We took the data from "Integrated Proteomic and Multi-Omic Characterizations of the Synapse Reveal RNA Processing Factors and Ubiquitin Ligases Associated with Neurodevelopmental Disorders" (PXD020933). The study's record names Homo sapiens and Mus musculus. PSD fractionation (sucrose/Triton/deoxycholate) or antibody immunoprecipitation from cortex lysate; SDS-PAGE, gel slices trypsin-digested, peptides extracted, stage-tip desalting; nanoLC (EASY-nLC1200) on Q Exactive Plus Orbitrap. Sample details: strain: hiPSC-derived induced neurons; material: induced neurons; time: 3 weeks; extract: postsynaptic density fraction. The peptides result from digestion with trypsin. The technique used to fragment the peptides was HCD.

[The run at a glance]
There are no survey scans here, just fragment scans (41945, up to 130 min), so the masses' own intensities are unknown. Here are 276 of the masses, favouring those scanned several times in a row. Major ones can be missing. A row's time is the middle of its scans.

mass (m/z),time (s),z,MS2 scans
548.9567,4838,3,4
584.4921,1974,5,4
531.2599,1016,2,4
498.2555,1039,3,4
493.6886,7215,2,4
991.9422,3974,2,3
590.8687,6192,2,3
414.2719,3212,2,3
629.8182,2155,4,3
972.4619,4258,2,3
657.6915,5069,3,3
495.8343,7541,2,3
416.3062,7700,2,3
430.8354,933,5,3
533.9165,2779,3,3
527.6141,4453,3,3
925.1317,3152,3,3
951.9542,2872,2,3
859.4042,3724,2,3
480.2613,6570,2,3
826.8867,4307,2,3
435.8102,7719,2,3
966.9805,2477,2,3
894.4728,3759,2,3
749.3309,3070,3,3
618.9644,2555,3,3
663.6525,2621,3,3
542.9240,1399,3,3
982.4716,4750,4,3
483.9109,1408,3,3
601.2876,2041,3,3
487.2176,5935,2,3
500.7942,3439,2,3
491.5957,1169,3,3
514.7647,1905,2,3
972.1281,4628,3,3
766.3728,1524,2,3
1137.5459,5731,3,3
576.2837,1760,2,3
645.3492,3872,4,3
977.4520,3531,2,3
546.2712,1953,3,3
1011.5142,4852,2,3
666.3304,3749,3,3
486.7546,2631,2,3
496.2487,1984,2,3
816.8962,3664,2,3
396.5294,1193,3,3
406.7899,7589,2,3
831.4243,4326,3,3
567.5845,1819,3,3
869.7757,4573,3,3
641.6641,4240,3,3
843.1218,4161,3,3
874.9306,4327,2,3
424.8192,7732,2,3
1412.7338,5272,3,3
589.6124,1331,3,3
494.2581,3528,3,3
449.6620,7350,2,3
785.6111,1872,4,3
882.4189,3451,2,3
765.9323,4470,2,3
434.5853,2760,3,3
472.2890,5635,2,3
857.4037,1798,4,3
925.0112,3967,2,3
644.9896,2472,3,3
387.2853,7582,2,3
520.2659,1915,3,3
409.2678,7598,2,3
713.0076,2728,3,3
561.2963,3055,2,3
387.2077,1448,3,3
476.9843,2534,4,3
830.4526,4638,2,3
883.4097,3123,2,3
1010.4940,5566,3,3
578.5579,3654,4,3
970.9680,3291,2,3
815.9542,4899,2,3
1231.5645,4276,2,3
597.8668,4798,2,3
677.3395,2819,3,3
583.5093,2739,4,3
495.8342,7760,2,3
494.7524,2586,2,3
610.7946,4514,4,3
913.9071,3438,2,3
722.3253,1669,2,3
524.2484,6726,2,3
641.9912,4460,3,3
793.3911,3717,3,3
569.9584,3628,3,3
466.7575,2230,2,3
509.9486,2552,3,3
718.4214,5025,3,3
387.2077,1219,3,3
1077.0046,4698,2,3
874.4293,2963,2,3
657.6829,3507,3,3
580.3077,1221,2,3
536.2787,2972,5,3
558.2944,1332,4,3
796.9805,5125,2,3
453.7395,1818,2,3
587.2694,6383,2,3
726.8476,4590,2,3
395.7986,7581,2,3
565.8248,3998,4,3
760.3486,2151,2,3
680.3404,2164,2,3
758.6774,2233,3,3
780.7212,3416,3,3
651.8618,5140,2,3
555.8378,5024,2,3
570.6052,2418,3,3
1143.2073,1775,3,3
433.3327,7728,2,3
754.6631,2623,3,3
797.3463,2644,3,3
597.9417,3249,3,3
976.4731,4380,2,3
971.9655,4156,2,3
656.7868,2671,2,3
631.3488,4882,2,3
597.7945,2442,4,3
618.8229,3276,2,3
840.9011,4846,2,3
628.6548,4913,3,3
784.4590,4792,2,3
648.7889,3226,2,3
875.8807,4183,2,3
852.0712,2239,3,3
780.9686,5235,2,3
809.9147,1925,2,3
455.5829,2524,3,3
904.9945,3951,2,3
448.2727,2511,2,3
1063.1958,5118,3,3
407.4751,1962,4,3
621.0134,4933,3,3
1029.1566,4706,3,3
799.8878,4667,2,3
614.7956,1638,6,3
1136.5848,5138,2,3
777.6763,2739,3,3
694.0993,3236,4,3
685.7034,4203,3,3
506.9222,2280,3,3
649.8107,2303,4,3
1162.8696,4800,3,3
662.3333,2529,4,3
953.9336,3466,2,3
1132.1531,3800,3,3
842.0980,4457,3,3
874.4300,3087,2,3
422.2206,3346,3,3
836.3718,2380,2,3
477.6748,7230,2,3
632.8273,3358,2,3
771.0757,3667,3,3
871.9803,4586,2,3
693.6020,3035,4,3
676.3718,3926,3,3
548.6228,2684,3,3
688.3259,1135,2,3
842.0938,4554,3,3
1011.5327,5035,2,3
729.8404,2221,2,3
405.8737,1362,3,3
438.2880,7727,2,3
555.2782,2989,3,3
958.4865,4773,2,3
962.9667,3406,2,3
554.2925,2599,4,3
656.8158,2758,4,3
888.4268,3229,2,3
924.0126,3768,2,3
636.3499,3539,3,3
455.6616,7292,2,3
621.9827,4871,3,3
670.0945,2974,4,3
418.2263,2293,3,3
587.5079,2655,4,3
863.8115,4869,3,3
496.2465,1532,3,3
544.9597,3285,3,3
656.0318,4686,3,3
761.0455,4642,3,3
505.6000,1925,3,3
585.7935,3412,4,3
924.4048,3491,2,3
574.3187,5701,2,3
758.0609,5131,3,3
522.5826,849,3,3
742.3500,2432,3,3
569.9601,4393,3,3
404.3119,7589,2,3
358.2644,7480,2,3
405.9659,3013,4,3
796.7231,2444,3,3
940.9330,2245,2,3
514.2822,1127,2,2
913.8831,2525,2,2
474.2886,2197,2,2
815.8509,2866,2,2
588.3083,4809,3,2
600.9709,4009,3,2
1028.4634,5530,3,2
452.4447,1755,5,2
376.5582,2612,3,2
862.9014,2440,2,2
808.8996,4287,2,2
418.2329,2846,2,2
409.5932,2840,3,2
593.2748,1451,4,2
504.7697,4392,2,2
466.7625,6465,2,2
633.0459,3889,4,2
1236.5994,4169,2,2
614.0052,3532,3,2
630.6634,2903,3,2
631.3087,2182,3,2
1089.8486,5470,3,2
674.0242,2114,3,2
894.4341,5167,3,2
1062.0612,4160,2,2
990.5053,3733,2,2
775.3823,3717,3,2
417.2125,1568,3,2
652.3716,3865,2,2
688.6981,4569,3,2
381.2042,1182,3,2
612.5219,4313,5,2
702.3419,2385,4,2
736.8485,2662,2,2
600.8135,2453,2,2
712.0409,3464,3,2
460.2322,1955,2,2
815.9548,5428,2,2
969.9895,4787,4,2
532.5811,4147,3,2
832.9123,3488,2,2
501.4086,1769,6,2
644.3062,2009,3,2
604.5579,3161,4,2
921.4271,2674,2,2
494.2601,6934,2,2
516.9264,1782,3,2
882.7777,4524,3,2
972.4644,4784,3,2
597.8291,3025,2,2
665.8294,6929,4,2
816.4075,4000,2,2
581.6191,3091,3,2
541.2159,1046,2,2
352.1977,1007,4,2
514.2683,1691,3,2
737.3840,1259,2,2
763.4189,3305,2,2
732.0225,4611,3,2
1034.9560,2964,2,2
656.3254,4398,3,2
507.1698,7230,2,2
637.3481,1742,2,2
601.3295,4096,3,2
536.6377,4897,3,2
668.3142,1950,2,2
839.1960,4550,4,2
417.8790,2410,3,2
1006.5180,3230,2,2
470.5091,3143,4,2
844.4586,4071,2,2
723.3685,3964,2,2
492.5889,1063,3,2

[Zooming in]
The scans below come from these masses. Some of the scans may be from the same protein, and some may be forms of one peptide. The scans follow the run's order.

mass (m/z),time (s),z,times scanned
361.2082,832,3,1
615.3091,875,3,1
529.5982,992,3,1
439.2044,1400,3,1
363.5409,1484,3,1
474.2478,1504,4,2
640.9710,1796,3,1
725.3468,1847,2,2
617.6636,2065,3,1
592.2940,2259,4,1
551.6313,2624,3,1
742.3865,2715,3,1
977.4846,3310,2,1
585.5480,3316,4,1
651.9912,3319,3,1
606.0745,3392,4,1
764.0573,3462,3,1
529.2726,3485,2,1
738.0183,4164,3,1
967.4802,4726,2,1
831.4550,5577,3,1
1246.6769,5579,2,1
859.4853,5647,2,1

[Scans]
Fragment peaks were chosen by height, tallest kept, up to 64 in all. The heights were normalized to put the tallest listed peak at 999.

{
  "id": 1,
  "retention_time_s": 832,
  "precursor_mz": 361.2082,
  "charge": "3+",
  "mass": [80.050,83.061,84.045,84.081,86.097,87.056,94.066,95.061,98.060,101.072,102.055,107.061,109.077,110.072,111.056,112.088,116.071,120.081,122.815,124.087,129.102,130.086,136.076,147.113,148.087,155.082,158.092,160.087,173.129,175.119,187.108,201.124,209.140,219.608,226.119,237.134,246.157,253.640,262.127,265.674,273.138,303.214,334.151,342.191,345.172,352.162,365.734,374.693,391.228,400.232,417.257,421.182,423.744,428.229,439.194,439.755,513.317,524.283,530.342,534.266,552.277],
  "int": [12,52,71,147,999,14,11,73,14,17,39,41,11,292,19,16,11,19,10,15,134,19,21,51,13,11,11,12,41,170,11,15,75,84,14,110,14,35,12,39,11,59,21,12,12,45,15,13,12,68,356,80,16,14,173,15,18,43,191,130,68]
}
Explained peaks: 175.119 -> y1, 303.214 -> y2, 417.257 -> y3, 530.342 -> y4, 265.674 -> y4 2+, 365.734 -> y6 2+, 237.134 -> b2, 352.162 -> b3, 439.194 -> b4, 552.277 -> b5, 158.092 -> y1-NH3, 400.232 -> y3-NH3, 513.317 -> y4-NH3, 334.151 -> b3-H2O, 421.182 -> b4-H2O, 534.266 -> b5-H2O, 209.140 -> a2, 524.283 -> a5, 173.129 -> internal-SI-CO, 201.124 -> internal-SI, 84.081 -> immonium K-NH3, 86.097 -> immonium L/I, 87.056 -> immonium N, 110.072 -> immonium H, 112.088 -> immonium R-NH3
Top candidate: HVDSIINKR
Chance of being right: 0.99
Could also be: n/a
Protein: MAP7 domain-containing protein 1 (MAP7D1, Q3KQU3)

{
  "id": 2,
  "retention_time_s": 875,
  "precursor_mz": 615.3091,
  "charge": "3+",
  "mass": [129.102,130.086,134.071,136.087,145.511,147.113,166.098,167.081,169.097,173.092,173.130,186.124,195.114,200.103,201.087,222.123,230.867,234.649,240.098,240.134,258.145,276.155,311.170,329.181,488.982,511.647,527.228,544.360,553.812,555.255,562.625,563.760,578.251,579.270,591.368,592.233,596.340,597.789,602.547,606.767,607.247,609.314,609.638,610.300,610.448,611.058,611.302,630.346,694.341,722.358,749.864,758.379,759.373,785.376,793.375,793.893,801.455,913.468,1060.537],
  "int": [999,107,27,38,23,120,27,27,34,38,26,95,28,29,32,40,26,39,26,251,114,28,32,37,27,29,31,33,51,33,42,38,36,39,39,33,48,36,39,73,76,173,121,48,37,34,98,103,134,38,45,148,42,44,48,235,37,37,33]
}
Explained peaks: 147.113 -> y1, 544.360 -> y4, 801.455 -> y6, 694.341 -> y11 2+, 758.379 -> y12 2+, 793.893 -> y13 2+, 258.145 -> b2, 329.181 -> b3, 785.376 -> b7, 129.102 -> y1-H2O, 130.086 -> y1-NH3, 913.468 -> y7-NH3, 749.864 -> y12-NH3 2+, 240.134 -> b2-H2O, 311.170 -> b3-H2O, 609.314 -> parent-H2O 3+, 609.638 -> parent-NH3 3+
Top candidate: EKAQAEQEEQERLQK
Chance of being right: 0.99
Could also be: n/a
Protein: MAP7 domain-containing protein 1 (MAP7D1, Q3KQU3)

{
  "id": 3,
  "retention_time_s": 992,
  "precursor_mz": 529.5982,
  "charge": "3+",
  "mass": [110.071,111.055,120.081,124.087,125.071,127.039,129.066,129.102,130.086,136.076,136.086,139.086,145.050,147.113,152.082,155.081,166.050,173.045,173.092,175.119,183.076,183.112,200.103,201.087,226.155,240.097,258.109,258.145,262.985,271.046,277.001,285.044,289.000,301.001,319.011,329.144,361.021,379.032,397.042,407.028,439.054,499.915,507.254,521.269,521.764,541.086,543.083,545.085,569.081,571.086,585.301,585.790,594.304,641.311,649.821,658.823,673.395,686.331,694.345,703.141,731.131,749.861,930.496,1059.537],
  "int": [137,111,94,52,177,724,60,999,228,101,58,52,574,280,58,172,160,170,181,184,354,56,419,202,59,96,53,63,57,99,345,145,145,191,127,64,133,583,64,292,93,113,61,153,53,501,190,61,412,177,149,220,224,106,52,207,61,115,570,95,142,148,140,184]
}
Explained peaks: 147.113 -> y1, 673.395 -> y5, 930.496 -> y7, 1059.537 -> y8, 594.304 -> y9 2+, 658.823 -> y10 2+, 694.345 -> y11 2+, 200.103 -> b2, 129.102 -> y1-H2O, 130.086 -> y1-NH3, 258.145 -> y2-NH3, 521.269 -> y8-H2O 2+, 521.764 -> y8-NH3 2+, 585.301 -> y9-H2O 2+, 585.790 -> y9-NH3 2+, 649.821 -> y10-H2O 2+, 749.861 -> y12-NH3 2+, 183.076 -> b2-NH3, 329.144 -> internal-QAE
Top candidate: AQAEQEEQERLQK
Chance of being right: 0.99
Could also be: n/a
Protein: MAP7 domain-containing protein 1 (MAP7D1, Q3KQU3)

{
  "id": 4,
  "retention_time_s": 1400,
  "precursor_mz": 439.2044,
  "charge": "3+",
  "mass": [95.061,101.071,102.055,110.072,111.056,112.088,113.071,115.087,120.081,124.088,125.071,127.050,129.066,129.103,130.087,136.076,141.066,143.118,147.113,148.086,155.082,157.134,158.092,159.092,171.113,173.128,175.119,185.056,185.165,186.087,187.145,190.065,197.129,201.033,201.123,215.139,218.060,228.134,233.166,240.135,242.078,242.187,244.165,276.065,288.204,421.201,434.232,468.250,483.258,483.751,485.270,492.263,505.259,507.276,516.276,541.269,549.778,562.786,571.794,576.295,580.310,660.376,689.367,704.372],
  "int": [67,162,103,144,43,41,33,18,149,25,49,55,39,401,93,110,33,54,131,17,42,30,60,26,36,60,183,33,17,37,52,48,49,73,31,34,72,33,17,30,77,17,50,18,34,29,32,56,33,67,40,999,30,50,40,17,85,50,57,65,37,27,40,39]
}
Explained peaks: 175.119 -> y1, 492.263 -> y9 2+, 549.778 -> y10 2+, 218.060 -> b2, 158.092 -> y1-NH3, 483.258 -> y9-H2O 2+, 483.751 -> y9-NH3 2+, 541.269 -> y10-NH3 2+, 190.065 -> a2, 112.088 -> immonium R-NH3, 159.092 -> immonium W
Top candidate: GC[Carbamidomethyl]DPGRGPTWGR
Chance of being right: 0.90
Could also be: n/a
Protein: MAP7 domain-containing protein 1 (MAP7D1, Q3KQU3)

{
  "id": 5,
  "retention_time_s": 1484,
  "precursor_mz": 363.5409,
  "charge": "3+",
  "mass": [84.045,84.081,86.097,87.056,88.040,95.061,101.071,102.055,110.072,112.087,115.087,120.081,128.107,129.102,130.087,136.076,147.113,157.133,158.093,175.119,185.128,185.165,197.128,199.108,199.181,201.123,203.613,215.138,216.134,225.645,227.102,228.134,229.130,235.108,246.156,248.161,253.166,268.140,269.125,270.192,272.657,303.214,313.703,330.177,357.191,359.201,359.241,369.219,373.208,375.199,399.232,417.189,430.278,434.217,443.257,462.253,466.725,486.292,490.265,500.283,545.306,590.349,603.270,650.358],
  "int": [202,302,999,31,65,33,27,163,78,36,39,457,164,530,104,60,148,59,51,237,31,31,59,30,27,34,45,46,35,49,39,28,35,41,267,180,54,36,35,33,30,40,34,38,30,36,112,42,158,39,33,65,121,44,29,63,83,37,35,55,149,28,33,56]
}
Explained peaks: 175.119 -> y1, 246.156 -> y2, 359.241 -> y3, 430.278 -> y4, 545.306 -> y5, 216.134 -> b2, 330.177 -> b3, 443.257 -> b4, 272.657 -> b5 2+, 158.093 -> y1-NH3, 229.130 -> y2-NH3, 199.108 -> b2-NH3, 84.081 -> immonium K-NH3, 86.097 -> immonium L/I, 87.056 -> immonium N, 88.040 -> immonium D, 112.087 -> immonium R-NH3
Top candidate: SKNLTDAIAR
Chance of being right: 0.99
Could also be: n/a
Protein: Enhancer of mRNA-decapping protein 4 (EDC4, Q6P2E9)

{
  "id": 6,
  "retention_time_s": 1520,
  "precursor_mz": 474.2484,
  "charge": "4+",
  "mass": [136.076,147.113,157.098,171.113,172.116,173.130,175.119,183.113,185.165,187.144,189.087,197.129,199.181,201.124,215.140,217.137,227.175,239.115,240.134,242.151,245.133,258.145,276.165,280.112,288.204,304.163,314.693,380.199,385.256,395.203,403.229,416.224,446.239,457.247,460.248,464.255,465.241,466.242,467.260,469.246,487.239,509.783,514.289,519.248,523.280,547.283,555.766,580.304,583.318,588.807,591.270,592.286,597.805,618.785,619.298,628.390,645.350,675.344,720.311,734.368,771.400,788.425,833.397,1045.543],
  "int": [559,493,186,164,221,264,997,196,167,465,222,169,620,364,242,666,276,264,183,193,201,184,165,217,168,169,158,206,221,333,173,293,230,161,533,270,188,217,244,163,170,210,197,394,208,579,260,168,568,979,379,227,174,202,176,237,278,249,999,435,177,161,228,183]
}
Explained peaks: none
Top candidate: unidentified

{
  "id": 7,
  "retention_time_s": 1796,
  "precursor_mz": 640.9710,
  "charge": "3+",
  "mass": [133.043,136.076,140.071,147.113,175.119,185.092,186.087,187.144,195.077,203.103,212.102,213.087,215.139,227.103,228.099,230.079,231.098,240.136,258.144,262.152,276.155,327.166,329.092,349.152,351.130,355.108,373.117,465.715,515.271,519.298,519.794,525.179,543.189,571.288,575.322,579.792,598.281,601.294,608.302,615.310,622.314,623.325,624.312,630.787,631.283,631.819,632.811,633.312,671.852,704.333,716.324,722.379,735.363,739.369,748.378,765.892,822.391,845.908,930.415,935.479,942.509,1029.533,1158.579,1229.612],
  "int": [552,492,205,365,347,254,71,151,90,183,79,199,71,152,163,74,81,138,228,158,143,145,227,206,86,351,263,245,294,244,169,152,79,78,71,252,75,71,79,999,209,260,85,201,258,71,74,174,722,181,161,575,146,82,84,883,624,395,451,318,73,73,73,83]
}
Explained peaks: 147.113 -> y1, 276.155 -> y2, 942.509 -> y8, 1029.533 -> y9, 515.271 -> y9 2+, 1158.579 -> y10, 579.792 -> y10 2+, 1229.612 -> y11, 615.310 -> y11 2+, 671.852 -> y12 2+, 722.379 -> y13 2+, 765.892 -> y14 2+, 845.908 -> y15 2+, 231.098 -> b2, 258.144 -> y2-H2O, 213.087 -> b2-H2O, 373.117 -> b3-H2O, 203.103 -> a2, 185.092 -> internal-SP, 187.144 -> internal-TL-CO, 215.139 -> internal-TL, 133.043 -> immonium C(cam)
Top candidate: ETC[Carbamidomethyl]STLAESPRN[Deamidated]GLQEK
Chance of being right: 0.85
Could also be: ETC[Carbamidomethyl]STLAESPRNGLQ[Deamidated]EK 0.10
Localization is not certain.
Protein: Enhancer of mRNA-decapping protein 4 (EDC4, Q6P2E9)

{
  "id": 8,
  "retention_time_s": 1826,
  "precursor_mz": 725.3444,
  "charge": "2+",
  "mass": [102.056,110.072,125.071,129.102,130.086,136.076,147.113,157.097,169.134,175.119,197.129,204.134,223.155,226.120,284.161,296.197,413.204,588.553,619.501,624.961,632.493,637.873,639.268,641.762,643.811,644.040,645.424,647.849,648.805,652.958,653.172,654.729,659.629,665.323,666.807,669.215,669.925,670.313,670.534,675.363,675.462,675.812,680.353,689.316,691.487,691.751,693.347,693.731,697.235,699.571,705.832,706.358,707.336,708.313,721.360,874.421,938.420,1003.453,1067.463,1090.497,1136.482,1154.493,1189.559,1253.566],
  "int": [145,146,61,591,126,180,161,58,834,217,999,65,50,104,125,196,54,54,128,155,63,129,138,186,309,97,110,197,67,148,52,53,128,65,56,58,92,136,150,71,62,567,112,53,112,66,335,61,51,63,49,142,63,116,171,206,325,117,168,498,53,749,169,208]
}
Explained peaks: 175.119 -> y1, 721.360 -> y6, 938.420 -> y8, 1067.463 -> y9, 1154.493 -> y10, 1253.566 -> y11, 675.812 -> y12 2+, 197.129 -> b2, 296.197 -> b3, 874.421 -> y8-CH4SO, 1090.497 -> y10-CH4SO, 1136.482 -> y10-H2O, 1189.559 -> y11-CH4SO, 643.811 -> y12-CH4SO 2+, 666.807 -> y12-H2O 2+, 169.134 -> a2, 693.347 -> parent-CH4SO 2+, 284.161 -> internal-PVS, 413.204 -> internal-PVSE, 102.056 -> immonium E
Top candidate: VPVSEGC[Carbamidomethyl]SQALM[Oxidation]R
Chance of being right: 0.99
Could also be: n/a
Protein: Glypican-2 (GPC2, Q8N158)

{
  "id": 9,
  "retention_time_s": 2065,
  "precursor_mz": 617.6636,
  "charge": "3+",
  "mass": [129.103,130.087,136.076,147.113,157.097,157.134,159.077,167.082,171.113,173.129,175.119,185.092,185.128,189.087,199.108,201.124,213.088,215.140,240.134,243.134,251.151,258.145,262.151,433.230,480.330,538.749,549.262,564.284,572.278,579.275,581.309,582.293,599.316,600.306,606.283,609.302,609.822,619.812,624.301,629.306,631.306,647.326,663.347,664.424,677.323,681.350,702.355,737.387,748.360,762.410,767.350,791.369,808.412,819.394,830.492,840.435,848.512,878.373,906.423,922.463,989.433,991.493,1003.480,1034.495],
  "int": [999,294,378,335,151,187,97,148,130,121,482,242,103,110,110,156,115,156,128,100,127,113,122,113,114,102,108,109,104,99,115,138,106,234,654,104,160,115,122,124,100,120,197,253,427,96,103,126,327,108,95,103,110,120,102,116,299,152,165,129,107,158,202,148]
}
Explained peaks: 175.119 -> y1, 262.151 -> y2, 549.262 -> y5, 606.283 -> y6, 677.323 -> y7, 748.360 -> y8, 819.394 -> y9, 906.423 -> y10, 1003.480 -> y11, 480.330 -> b4, 830.492 -> b8-H2O
Top candidate: LRPLPSPSPSAAAGGTESR
Chance of being right: 0.99
Could also be: n/a
Protein: Potassium/sodium hyperpolarization-activated cyclic nucleotide-gated channel 4 (HCN4, Q9Y3Q4)

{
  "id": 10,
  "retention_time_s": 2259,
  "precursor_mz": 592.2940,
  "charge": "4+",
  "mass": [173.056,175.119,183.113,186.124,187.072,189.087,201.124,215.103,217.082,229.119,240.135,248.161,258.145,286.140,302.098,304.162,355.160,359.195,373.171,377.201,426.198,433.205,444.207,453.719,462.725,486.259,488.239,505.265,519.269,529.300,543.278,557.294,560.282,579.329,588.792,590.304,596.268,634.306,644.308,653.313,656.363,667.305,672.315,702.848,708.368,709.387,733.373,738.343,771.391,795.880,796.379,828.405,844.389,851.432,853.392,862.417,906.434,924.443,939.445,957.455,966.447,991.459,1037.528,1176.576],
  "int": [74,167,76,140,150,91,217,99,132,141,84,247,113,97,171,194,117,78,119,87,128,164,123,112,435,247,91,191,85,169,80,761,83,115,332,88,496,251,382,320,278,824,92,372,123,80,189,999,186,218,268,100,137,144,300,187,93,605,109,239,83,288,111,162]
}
Explained peaks: 175.119 -> y1, 519.269 -> y4, 733.373 -> y13 2+, 862.417 -> y15 2+, 924.443 -> b16 2+
Top candidate: [Acetyl]-M[Oxidation]PRLSEEASQALIEAYVNMR
Chance of being right: 0.45
Could also be: n/a
Protein: DNA replication licensing factor MCM4 (Mcm4, P49717, Mus musculus), if the peptide is right
Likely also present: KHEAIETDIAAYEER, charge 3, m/z 592.29; its peaks: 304.162 -> y2, 433.205 -> y3, 596.268 -> y4, 667.305 -> y5, 708.368 -> b6, 738.343 -> y6, 966.447 -> y8, 1037.528 -> b9

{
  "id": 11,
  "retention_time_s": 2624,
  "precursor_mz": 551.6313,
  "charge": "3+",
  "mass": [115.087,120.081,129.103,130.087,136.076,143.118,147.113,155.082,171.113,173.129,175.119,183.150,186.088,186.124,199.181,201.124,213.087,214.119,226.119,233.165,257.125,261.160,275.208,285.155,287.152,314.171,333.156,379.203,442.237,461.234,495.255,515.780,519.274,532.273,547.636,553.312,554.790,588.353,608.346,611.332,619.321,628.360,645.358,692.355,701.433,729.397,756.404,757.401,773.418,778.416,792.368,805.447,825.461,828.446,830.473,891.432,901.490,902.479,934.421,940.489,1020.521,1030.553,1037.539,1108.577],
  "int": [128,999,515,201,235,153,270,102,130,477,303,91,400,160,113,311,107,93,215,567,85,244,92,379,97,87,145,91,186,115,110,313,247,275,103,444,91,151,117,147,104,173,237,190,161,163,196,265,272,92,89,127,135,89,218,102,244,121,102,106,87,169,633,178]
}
Explained peaks: 147.113 -> y1, 611.332 -> y5, 825.461 -> y7, 940.489 -> y8, 1037.539 -> y9, 519.274 -> y9 2+, 1108.577 -> y10, 554.790 -> y10 2+, 261.160 -> b2, 129.103 -> y1-H2O, 130.087 -> y1-NH3, 1020.521 -> y9-NH3, 233.165 -> a2, 285.155 -> internal-ANV, 333.156 -> internal-FAN, 120.081 -> immonium F
Top candidate: IFANVAPDTINNHVK
Chance of being right: 0.99
Could also be: n/a
Protein: Nuclear receptor-binding protein (Nrbp1, D3YUV1, Mus musculus)

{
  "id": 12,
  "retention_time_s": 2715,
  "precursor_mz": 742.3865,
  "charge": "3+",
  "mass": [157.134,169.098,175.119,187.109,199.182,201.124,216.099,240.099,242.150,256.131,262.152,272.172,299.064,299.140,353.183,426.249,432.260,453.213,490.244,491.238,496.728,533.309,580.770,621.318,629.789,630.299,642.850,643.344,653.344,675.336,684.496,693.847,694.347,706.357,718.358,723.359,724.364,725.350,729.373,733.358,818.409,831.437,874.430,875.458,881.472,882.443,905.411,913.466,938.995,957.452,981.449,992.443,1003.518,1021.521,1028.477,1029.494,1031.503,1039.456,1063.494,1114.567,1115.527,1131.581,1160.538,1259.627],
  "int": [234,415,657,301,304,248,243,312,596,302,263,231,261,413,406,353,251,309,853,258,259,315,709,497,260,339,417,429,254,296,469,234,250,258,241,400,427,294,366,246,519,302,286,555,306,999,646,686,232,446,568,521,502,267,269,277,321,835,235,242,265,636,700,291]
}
Explained peaks: 175.119 -> y1, 490.244 -> y4, 733.358 -> y6, 1031.503 -> y10, 693.847 -> y15 2+, 729.373 -> y16 2+, 913.466 -> y20 2+, 242.150 -> b3, 426.249 -> y4-CH4SO, 957.452 -> y9-NH3, 881.472 -> y20-CH4SO 2+, 157.134 -> a2, 694.347 -> y15 2+ iso1
Top candidate: LAGASPATVAAAAAAGSGPKDPM[Oxidation]AR
Chance of being right: 0.90
Could also be: n/a
Protein: Protein flightless-1 homolog (FLII, Q13045)

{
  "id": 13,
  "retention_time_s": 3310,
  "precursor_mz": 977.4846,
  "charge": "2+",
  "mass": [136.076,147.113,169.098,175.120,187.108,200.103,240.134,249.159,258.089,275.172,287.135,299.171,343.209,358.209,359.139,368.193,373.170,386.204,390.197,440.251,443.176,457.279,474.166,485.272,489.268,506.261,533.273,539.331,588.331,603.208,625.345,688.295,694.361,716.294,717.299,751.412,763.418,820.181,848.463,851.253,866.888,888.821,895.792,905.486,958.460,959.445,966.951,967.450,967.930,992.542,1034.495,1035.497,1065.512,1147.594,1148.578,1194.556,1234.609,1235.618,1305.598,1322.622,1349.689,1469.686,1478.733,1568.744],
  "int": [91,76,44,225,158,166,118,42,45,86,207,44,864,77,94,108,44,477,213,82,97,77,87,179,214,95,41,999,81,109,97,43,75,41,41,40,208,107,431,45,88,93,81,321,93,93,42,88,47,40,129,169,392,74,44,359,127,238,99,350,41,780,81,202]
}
Explained peaks: 175.120 -> y1, 343.209 -> y3, 539.331 -> y5, 751.412 -> y7, 848.463 -> y8, 905.486 -> y9, 1065.512 -> y10, 1194.556 -> y11, 1322.622 -> y12, 1469.686 -> y13, 1568.744 -> y14, 187.108 -> b2, 386.204 -> b4, 485.272 -> b5, 1305.598 -> y12-NH3, 169.098 -> b2-H2O, 240.134 -> b3-H2O, 368.193 -> b4-H2O, 358.209 -> a4, 457.279 -> a5, 200.103 -> internal-AQ, 287.135 -> internal-SAQ, 299.171 -> internal-AQV, 506.261 -> internal-PPDPV
Top candidate: VSAQVFQEC[Carbamidomethyl]GPPDPVPAR
Chance of being right: 0.99
Could also be: n/a
Protein: Glypican-2 (GPC2, Q8N158)

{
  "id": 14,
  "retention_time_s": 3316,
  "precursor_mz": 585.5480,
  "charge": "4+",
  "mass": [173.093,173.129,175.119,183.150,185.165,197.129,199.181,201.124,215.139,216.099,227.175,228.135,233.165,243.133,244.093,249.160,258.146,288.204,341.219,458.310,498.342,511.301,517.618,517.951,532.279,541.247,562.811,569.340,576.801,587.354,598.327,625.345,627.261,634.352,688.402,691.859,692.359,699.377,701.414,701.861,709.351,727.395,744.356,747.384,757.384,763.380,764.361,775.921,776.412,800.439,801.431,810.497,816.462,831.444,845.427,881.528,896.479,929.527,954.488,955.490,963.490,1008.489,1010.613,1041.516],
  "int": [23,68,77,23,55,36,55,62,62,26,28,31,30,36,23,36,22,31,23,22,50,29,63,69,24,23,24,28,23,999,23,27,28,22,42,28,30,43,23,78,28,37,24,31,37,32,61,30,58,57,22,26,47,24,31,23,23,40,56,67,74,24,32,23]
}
Explained peaks: 511.301 -> y4, 598.327 -> y5, 699.377 -> y6, 800.439 -> y7, 963.490 -> y8, 747.384 -> y20 3+, 744.356 -> b7
Top candidate: VKSGAWDESGVFIYTTSNHIK
Chance of being right: 0.85
Could also be: n/a
Protein: Coatomer subunit alpha (COPA, P53621)

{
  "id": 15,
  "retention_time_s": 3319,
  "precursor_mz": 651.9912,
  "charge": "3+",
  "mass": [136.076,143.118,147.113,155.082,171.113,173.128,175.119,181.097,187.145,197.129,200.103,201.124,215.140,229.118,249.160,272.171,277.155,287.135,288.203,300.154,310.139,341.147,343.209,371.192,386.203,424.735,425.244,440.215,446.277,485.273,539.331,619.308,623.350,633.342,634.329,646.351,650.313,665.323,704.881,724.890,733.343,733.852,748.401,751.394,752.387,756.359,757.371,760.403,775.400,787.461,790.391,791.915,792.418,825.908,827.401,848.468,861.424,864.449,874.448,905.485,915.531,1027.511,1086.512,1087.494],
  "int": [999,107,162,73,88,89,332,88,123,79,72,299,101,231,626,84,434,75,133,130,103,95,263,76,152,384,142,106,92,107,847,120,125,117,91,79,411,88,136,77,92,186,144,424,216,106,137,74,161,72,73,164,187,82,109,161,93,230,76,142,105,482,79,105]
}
The same neutral mass as scan 13, at another charge and at about the same time. The peaks in common include that scan's b4, b5, y1, y3, y5, y8 and y9.
Explained peaks: 175.119 -> y1, 343.209 -> y3, 539.331 -> y5, 848.468 -> y8, 424.735 -> y8 2+, 905.485 -> y9, 386.203 -> b4, 485.273 -> b5, 760.403 -> b7, 287.135 -> internal-SAQ, 310.139 -> internal-PPD
Top candidate: VSAQVFQEC[Carbamidomethyl]GPPDPVPAR
Chance of being right: 0.90
Could also be: n/a
Protein: Glypican-2 (GPC2, Q8N158)

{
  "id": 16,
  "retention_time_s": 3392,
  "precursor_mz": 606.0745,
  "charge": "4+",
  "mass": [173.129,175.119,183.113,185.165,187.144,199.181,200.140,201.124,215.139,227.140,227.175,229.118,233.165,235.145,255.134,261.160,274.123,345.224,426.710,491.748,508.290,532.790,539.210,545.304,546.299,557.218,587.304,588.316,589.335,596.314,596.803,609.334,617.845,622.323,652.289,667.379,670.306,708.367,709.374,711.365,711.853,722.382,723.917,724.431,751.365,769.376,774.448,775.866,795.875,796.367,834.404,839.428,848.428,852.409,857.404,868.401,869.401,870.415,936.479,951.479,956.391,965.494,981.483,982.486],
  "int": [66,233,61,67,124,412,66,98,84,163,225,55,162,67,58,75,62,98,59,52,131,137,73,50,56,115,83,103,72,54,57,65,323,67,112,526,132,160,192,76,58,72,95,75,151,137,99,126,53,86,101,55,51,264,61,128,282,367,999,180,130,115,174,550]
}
Explained peaks: none
Top candidate: unidentified

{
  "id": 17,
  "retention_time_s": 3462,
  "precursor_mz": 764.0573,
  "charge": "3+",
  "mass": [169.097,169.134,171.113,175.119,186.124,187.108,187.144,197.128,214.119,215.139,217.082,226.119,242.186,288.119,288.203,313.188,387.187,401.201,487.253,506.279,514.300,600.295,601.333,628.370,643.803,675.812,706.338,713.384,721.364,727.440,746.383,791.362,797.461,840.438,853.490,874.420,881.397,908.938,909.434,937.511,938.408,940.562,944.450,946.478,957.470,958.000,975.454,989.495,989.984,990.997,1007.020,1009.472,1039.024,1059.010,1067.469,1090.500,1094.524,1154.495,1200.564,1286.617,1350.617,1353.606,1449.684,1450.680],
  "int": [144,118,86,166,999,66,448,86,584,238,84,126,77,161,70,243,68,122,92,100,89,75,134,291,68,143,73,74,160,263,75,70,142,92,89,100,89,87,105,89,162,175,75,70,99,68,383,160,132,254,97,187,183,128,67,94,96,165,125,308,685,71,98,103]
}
Compared with scan 8, this peptide measures about 840.48 Da heavier. Shared peaks include scan 8's y1, y6, y9, y10 and y12 2+.
Explained peaks: 175.119 -> y1, 506.279 -> y4, 721.364 -> y6, 881.397 -> y7, 1067.469 -> y9, 1154.495 -> y10, 1350.617 -> y12, 675.812 -> y12 2+, 1449.684 -> y13, 989.495 -> y18 2+, 1039.024 -> y19 2+, 214.119 -> b2, 313.188 -> b3, 600.295 -> b6, 713.384 -> b7, 874.420 -> y8-CH4SO, 1090.500 -> y10-CH4SO, 1286.617 -> y12-CH4SO, 1007.020 -> y19-CH4SO 2+, 186.124 -> a2, 169.097 -> internal-VS-H2O, 169.134 -> internal-VP-CO, 187.108 -> internal-VS, 197.128 -> internal-VP, 217.082 -> internal-SE, 242.186 -> internal-LK, 288.119 -> internal-SEA, 387.187 -> internal-VSEA, 401.201 -> internal-SEAL, 1450.680 -> y13 iso1
Top candidate: NVVSEALKVPVSEGC[Carbamidomethyl]SQALM[Oxidation]R
Chance of being right: 0.99
Could also be: n/a
Protein: Glypican-2 (GPC2, Q8N158)

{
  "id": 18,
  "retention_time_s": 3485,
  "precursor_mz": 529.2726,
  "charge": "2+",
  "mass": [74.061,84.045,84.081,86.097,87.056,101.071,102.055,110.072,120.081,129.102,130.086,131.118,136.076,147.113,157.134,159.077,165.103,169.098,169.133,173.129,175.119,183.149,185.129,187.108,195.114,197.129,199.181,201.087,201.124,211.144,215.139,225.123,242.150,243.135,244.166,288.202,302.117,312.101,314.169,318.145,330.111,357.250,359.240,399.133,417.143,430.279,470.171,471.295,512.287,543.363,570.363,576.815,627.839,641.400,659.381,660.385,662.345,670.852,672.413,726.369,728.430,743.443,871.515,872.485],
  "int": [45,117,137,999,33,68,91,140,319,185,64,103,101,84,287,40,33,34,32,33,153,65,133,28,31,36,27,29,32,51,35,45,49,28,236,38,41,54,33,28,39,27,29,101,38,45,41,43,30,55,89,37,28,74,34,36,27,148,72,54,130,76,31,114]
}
Explained peaks: 147.113 -> y1, 244.166 -> y2, 357.250 -> y3, 471.295 -> y4, 570.363 -> y5, 641.400 -> y6, 728.430 -> y7, 330.111 -> b3, 417.143 -> b4, 129.102 -> y1-H2O, 130.086 -> y1-NH3, 312.101 -> b3-H2O, 399.133 -> b4-H2O, 470.171 -> b5-H2O, 302.117 -> a3, 84.081 -> immonium K-NH3, 86.097 -> immonium L/I, 87.056 -> immonium N
Top candidate: C[Pyro-carbamidomethyl]SVSAVNLPK
Chance of being right: 0.70
Could also be: n/a
Protein: MAP7 domain-containing protein 1 (MAP7D1, Q3KQU3), if the peptide is right

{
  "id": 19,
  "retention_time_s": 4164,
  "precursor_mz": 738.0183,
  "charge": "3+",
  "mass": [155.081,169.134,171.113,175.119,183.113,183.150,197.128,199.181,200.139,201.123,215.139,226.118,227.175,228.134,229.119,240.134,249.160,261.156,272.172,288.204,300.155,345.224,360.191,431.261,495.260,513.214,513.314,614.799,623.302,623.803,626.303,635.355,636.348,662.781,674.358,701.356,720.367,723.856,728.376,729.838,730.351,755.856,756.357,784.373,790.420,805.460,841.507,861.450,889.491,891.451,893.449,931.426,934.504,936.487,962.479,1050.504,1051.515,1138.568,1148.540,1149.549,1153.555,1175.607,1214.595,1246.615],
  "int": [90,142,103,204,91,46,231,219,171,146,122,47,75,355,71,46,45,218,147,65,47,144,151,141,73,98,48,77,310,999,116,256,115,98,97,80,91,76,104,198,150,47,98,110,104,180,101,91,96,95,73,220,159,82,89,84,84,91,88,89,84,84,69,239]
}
Explained peaks: none
Top candidate: no reliable match

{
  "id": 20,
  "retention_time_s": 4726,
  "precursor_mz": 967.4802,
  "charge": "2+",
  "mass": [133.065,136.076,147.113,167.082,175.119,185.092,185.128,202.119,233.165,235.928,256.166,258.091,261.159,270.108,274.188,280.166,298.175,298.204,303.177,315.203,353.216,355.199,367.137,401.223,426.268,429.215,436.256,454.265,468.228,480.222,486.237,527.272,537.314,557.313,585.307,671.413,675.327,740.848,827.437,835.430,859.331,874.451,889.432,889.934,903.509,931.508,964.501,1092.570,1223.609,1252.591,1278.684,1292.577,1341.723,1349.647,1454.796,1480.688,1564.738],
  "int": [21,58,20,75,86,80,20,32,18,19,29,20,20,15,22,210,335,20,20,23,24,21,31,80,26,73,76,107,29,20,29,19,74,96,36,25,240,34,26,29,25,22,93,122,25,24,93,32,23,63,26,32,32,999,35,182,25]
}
Explained peaks: 175.119 -> y1, 274.188 -> y2, 964.501 -> y8, 1092.570 -> y9, 1252.591 -> y10, 1349.647 -> y11, 675.327 -> y11 2+, 1480.688 -> y12, 740.848 -> y12 2+, 889.432 -> y15 2+, 454.265 -> b5, 585.307 -> b6, 436.256 -> b5-H2O, 426.268 -> a5, 557.313 -> a6, 167.082 -> internal-PS-H2O, 185.092 -> internal-PS, 258.091 -> internal-PC[Carbamidomethyl], 280.166 -> internal-PSL-H2O, 298.175 -> internal-PSL, 429.215 -> internal-PSLM, 889.934 -> y15 2+ iso1
Top candidate: GVPSLMPC[Carbamidomethyl]QGFC[Carbamidomethyl]LNVVR
Chance of being right: 0.99
Could also be: n/a
Protein: Glypican-2 (GPC2, Q8N158)

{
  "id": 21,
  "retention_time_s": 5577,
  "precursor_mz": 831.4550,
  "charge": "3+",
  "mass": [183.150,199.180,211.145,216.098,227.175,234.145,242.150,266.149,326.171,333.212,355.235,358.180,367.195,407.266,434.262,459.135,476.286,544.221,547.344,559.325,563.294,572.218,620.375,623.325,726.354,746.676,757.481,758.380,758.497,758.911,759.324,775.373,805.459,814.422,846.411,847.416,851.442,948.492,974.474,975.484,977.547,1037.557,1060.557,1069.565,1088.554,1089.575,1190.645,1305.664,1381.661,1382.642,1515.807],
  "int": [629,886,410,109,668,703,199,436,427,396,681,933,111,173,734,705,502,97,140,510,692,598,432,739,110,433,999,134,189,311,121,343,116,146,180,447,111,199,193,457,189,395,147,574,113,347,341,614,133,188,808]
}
Explained peaks: 234.145 -> y2, 333.212 -> y3, 434.262 -> y4, 547.344 -> y5, 757.481 -> y7, 1190.645 -> y10, 1305.664 -> y11, 1515.807 -> y13, 1069.565 -> y19 2+, 227.175 -> b2, 355.235 -> b3, 620.375 -> b6, 977.547 -> b9, 1037.557 -> y19-CH4SO 2+, 1060.557 -> y19-H2O 2+, 199.180 -> a2, 183.150 -> internal-PI-CO, 211.145 -> internal-PI, 216.098 -> internal-TN, 242.150 -> internal-LQ, 266.149 -> internal-PPA, 326.171 -> internal-PLD, 358.180 -> internal-PIM[Oxidation], 476.286 -> internal-PPAPI, 623.325 -> internal-PPAPIM[Oxidation]
Top candidate: LLQPPAPIM[Oxidation]PLDTNW[Dioxidation]PLLTVSK
Chance of being right: 0.85
Could also be: n/a
Protein: Coatomer subunit alpha (COPA, P53621)

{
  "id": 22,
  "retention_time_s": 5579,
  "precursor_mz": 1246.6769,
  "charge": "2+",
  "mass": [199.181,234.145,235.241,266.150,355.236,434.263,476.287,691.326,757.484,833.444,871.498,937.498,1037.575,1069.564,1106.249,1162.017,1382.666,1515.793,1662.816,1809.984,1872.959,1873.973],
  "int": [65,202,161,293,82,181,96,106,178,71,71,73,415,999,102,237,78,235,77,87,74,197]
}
Explained peaks: 234.145 -> y2, 434.263 -> y4, 757.484 -> y7, 1515.793 -> y13, 1662.816 -> y14, 1872.959 -> y16, 1069.564 -> y19 2+, 355.236 -> b3, 199.181 -> a2, 266.150 -> internal-PPA, 476.287 -> internal-PPAPI
Top candidate: LLQPPAPIM[Oxidation]PLDTNW[Dioxidation]PLLTVSK
Chance of being right: 0.35
Could also be: n/a
Protein: Coatomer subunit alpha (COPA, P53621), if the peptide is right

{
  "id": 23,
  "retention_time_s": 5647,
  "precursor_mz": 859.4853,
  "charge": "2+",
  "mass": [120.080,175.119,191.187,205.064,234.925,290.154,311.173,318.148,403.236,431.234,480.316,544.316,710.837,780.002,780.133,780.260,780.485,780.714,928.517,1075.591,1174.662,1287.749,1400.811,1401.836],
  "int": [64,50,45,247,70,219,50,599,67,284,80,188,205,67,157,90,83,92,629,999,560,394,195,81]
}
Explained peaks: 175.119 -> y1, 928.517 -> y8, 1075.591 -> y9, 1174.662 -> y10, 1287.749 -> y11, 1400.811 -> y12, 205.064 -> b2, 318.148 -> b3, 431.234 -> b4, 544.316 -> b5, 480.316 -> b5-CH4SO, 290.154 -> a3, 403.236 -> a4, 120.080 -> immonium F
Top candidate: M[Oxidation]GLLLVFPLIQSQSR
Chance of being right: 0.99
Could also be: n/a
Protein: Isoform 5 of Probable E3 ubiquitin-protein ligase HECTD4 (HECTD4, Q9Y4D8-5)

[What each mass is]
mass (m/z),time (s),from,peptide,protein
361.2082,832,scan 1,HVDSIINKR,MAP7D1
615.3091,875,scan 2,EKAQAEQEEQERLQK,MAP7D1
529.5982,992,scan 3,AQAEQEEQERLQK,MAP7D1
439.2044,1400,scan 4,GC[Carbamidomethyl]DPGRGPTWGR,MAP7D1
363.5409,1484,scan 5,SKNLTDAIAR,EDC4
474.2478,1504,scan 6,unknown,-
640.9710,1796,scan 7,ETC[Carbamidomethyl]STLAESPRN[Deamidated]GLQEK (site uncertain),EDC4
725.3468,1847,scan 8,VPVSEGC[Carbamidomethyl]SQALM[Oxidation]R,GPC2
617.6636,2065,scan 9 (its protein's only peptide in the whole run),LRPLPSPSPSAAAGGTESR,HCN4 (rests on one peptide)
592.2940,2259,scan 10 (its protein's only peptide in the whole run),[Acetyl]-M[Oxidation]PRLSEEASQALIEAYVNMR (only a guess),"Mcm4, if the peptide is right (rests on one peptide)"
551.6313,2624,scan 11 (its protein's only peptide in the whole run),IFANVAPDTINNHVK,Nrbp1 (rests on one peptide)
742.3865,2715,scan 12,LAGASPATVAAAAAAGSGPKDPM[Oxidation]AR,FLII
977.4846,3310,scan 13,VSAQVFQEC[Carbamidomethyl]GPPDPVPAR,GPC2
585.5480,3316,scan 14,VKSGAWDESGVFIYTTSNHIK,COPA
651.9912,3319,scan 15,VSAQVFQEC[Carbamidomethyl]GPPDPVPAR,GPC2
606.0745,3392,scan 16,unknown,-
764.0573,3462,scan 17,NVVSEALKVPVSEGC[Carbamidomethyl]SQALM[Oxidation]R,GPC2
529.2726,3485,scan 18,C[Pyro-carbamidomethyl]SVSAVNLPK (uncertain),"MAP7D1, if the peptide is right"
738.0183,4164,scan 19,unknown,-
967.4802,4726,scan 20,GVPSLMPC[Carbamidomethyl]QGFC[Carbamidomethyl]LNVVR,GPC2
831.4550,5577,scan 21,LLQPPAPIM[Oxidation]PLDTNW[Dioxidation]PLLTVSK,COPA
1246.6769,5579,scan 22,LLQPPAPIM[Oxidation]PLDTNW[Dioxidation]PLLTVSK (only a guess),"COPA, if the peptide is right"
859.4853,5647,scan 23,M[Oxidation]GLLLVFPLIQSQSR,HECTD4

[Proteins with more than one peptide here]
- Scans 1, 2, 3 and 4: 4 peptides of MAP7 domain-containing protein 1 (MAP7D1, Q3KQU3). These scans cover residues 261-269, 327-338 and 660-674 of its 841 residues. Scan 18 may belong here too.
- Scans 5 and 7: 2 peptides of Enhancer of mRNA-decapping protein 4 (EDC4, Q6P2E9). These scans cover residues 836-852 and 1091-1100 of its 1401 residues.
- Scans 8, 13, 15, 17 and 20: 4 peptides of Glypican-2 (GPC2, Q8N158). These scans cover residues 236-256, 265-281 and 338-355 of its 579 residues.
- Scans 14 and 21: 2 peptides of Coatomer subunit alpha (COPA, P53621). These scans cover residues 530-550 and 794-815 of its 1224 residues. Scan 22 may belong here too.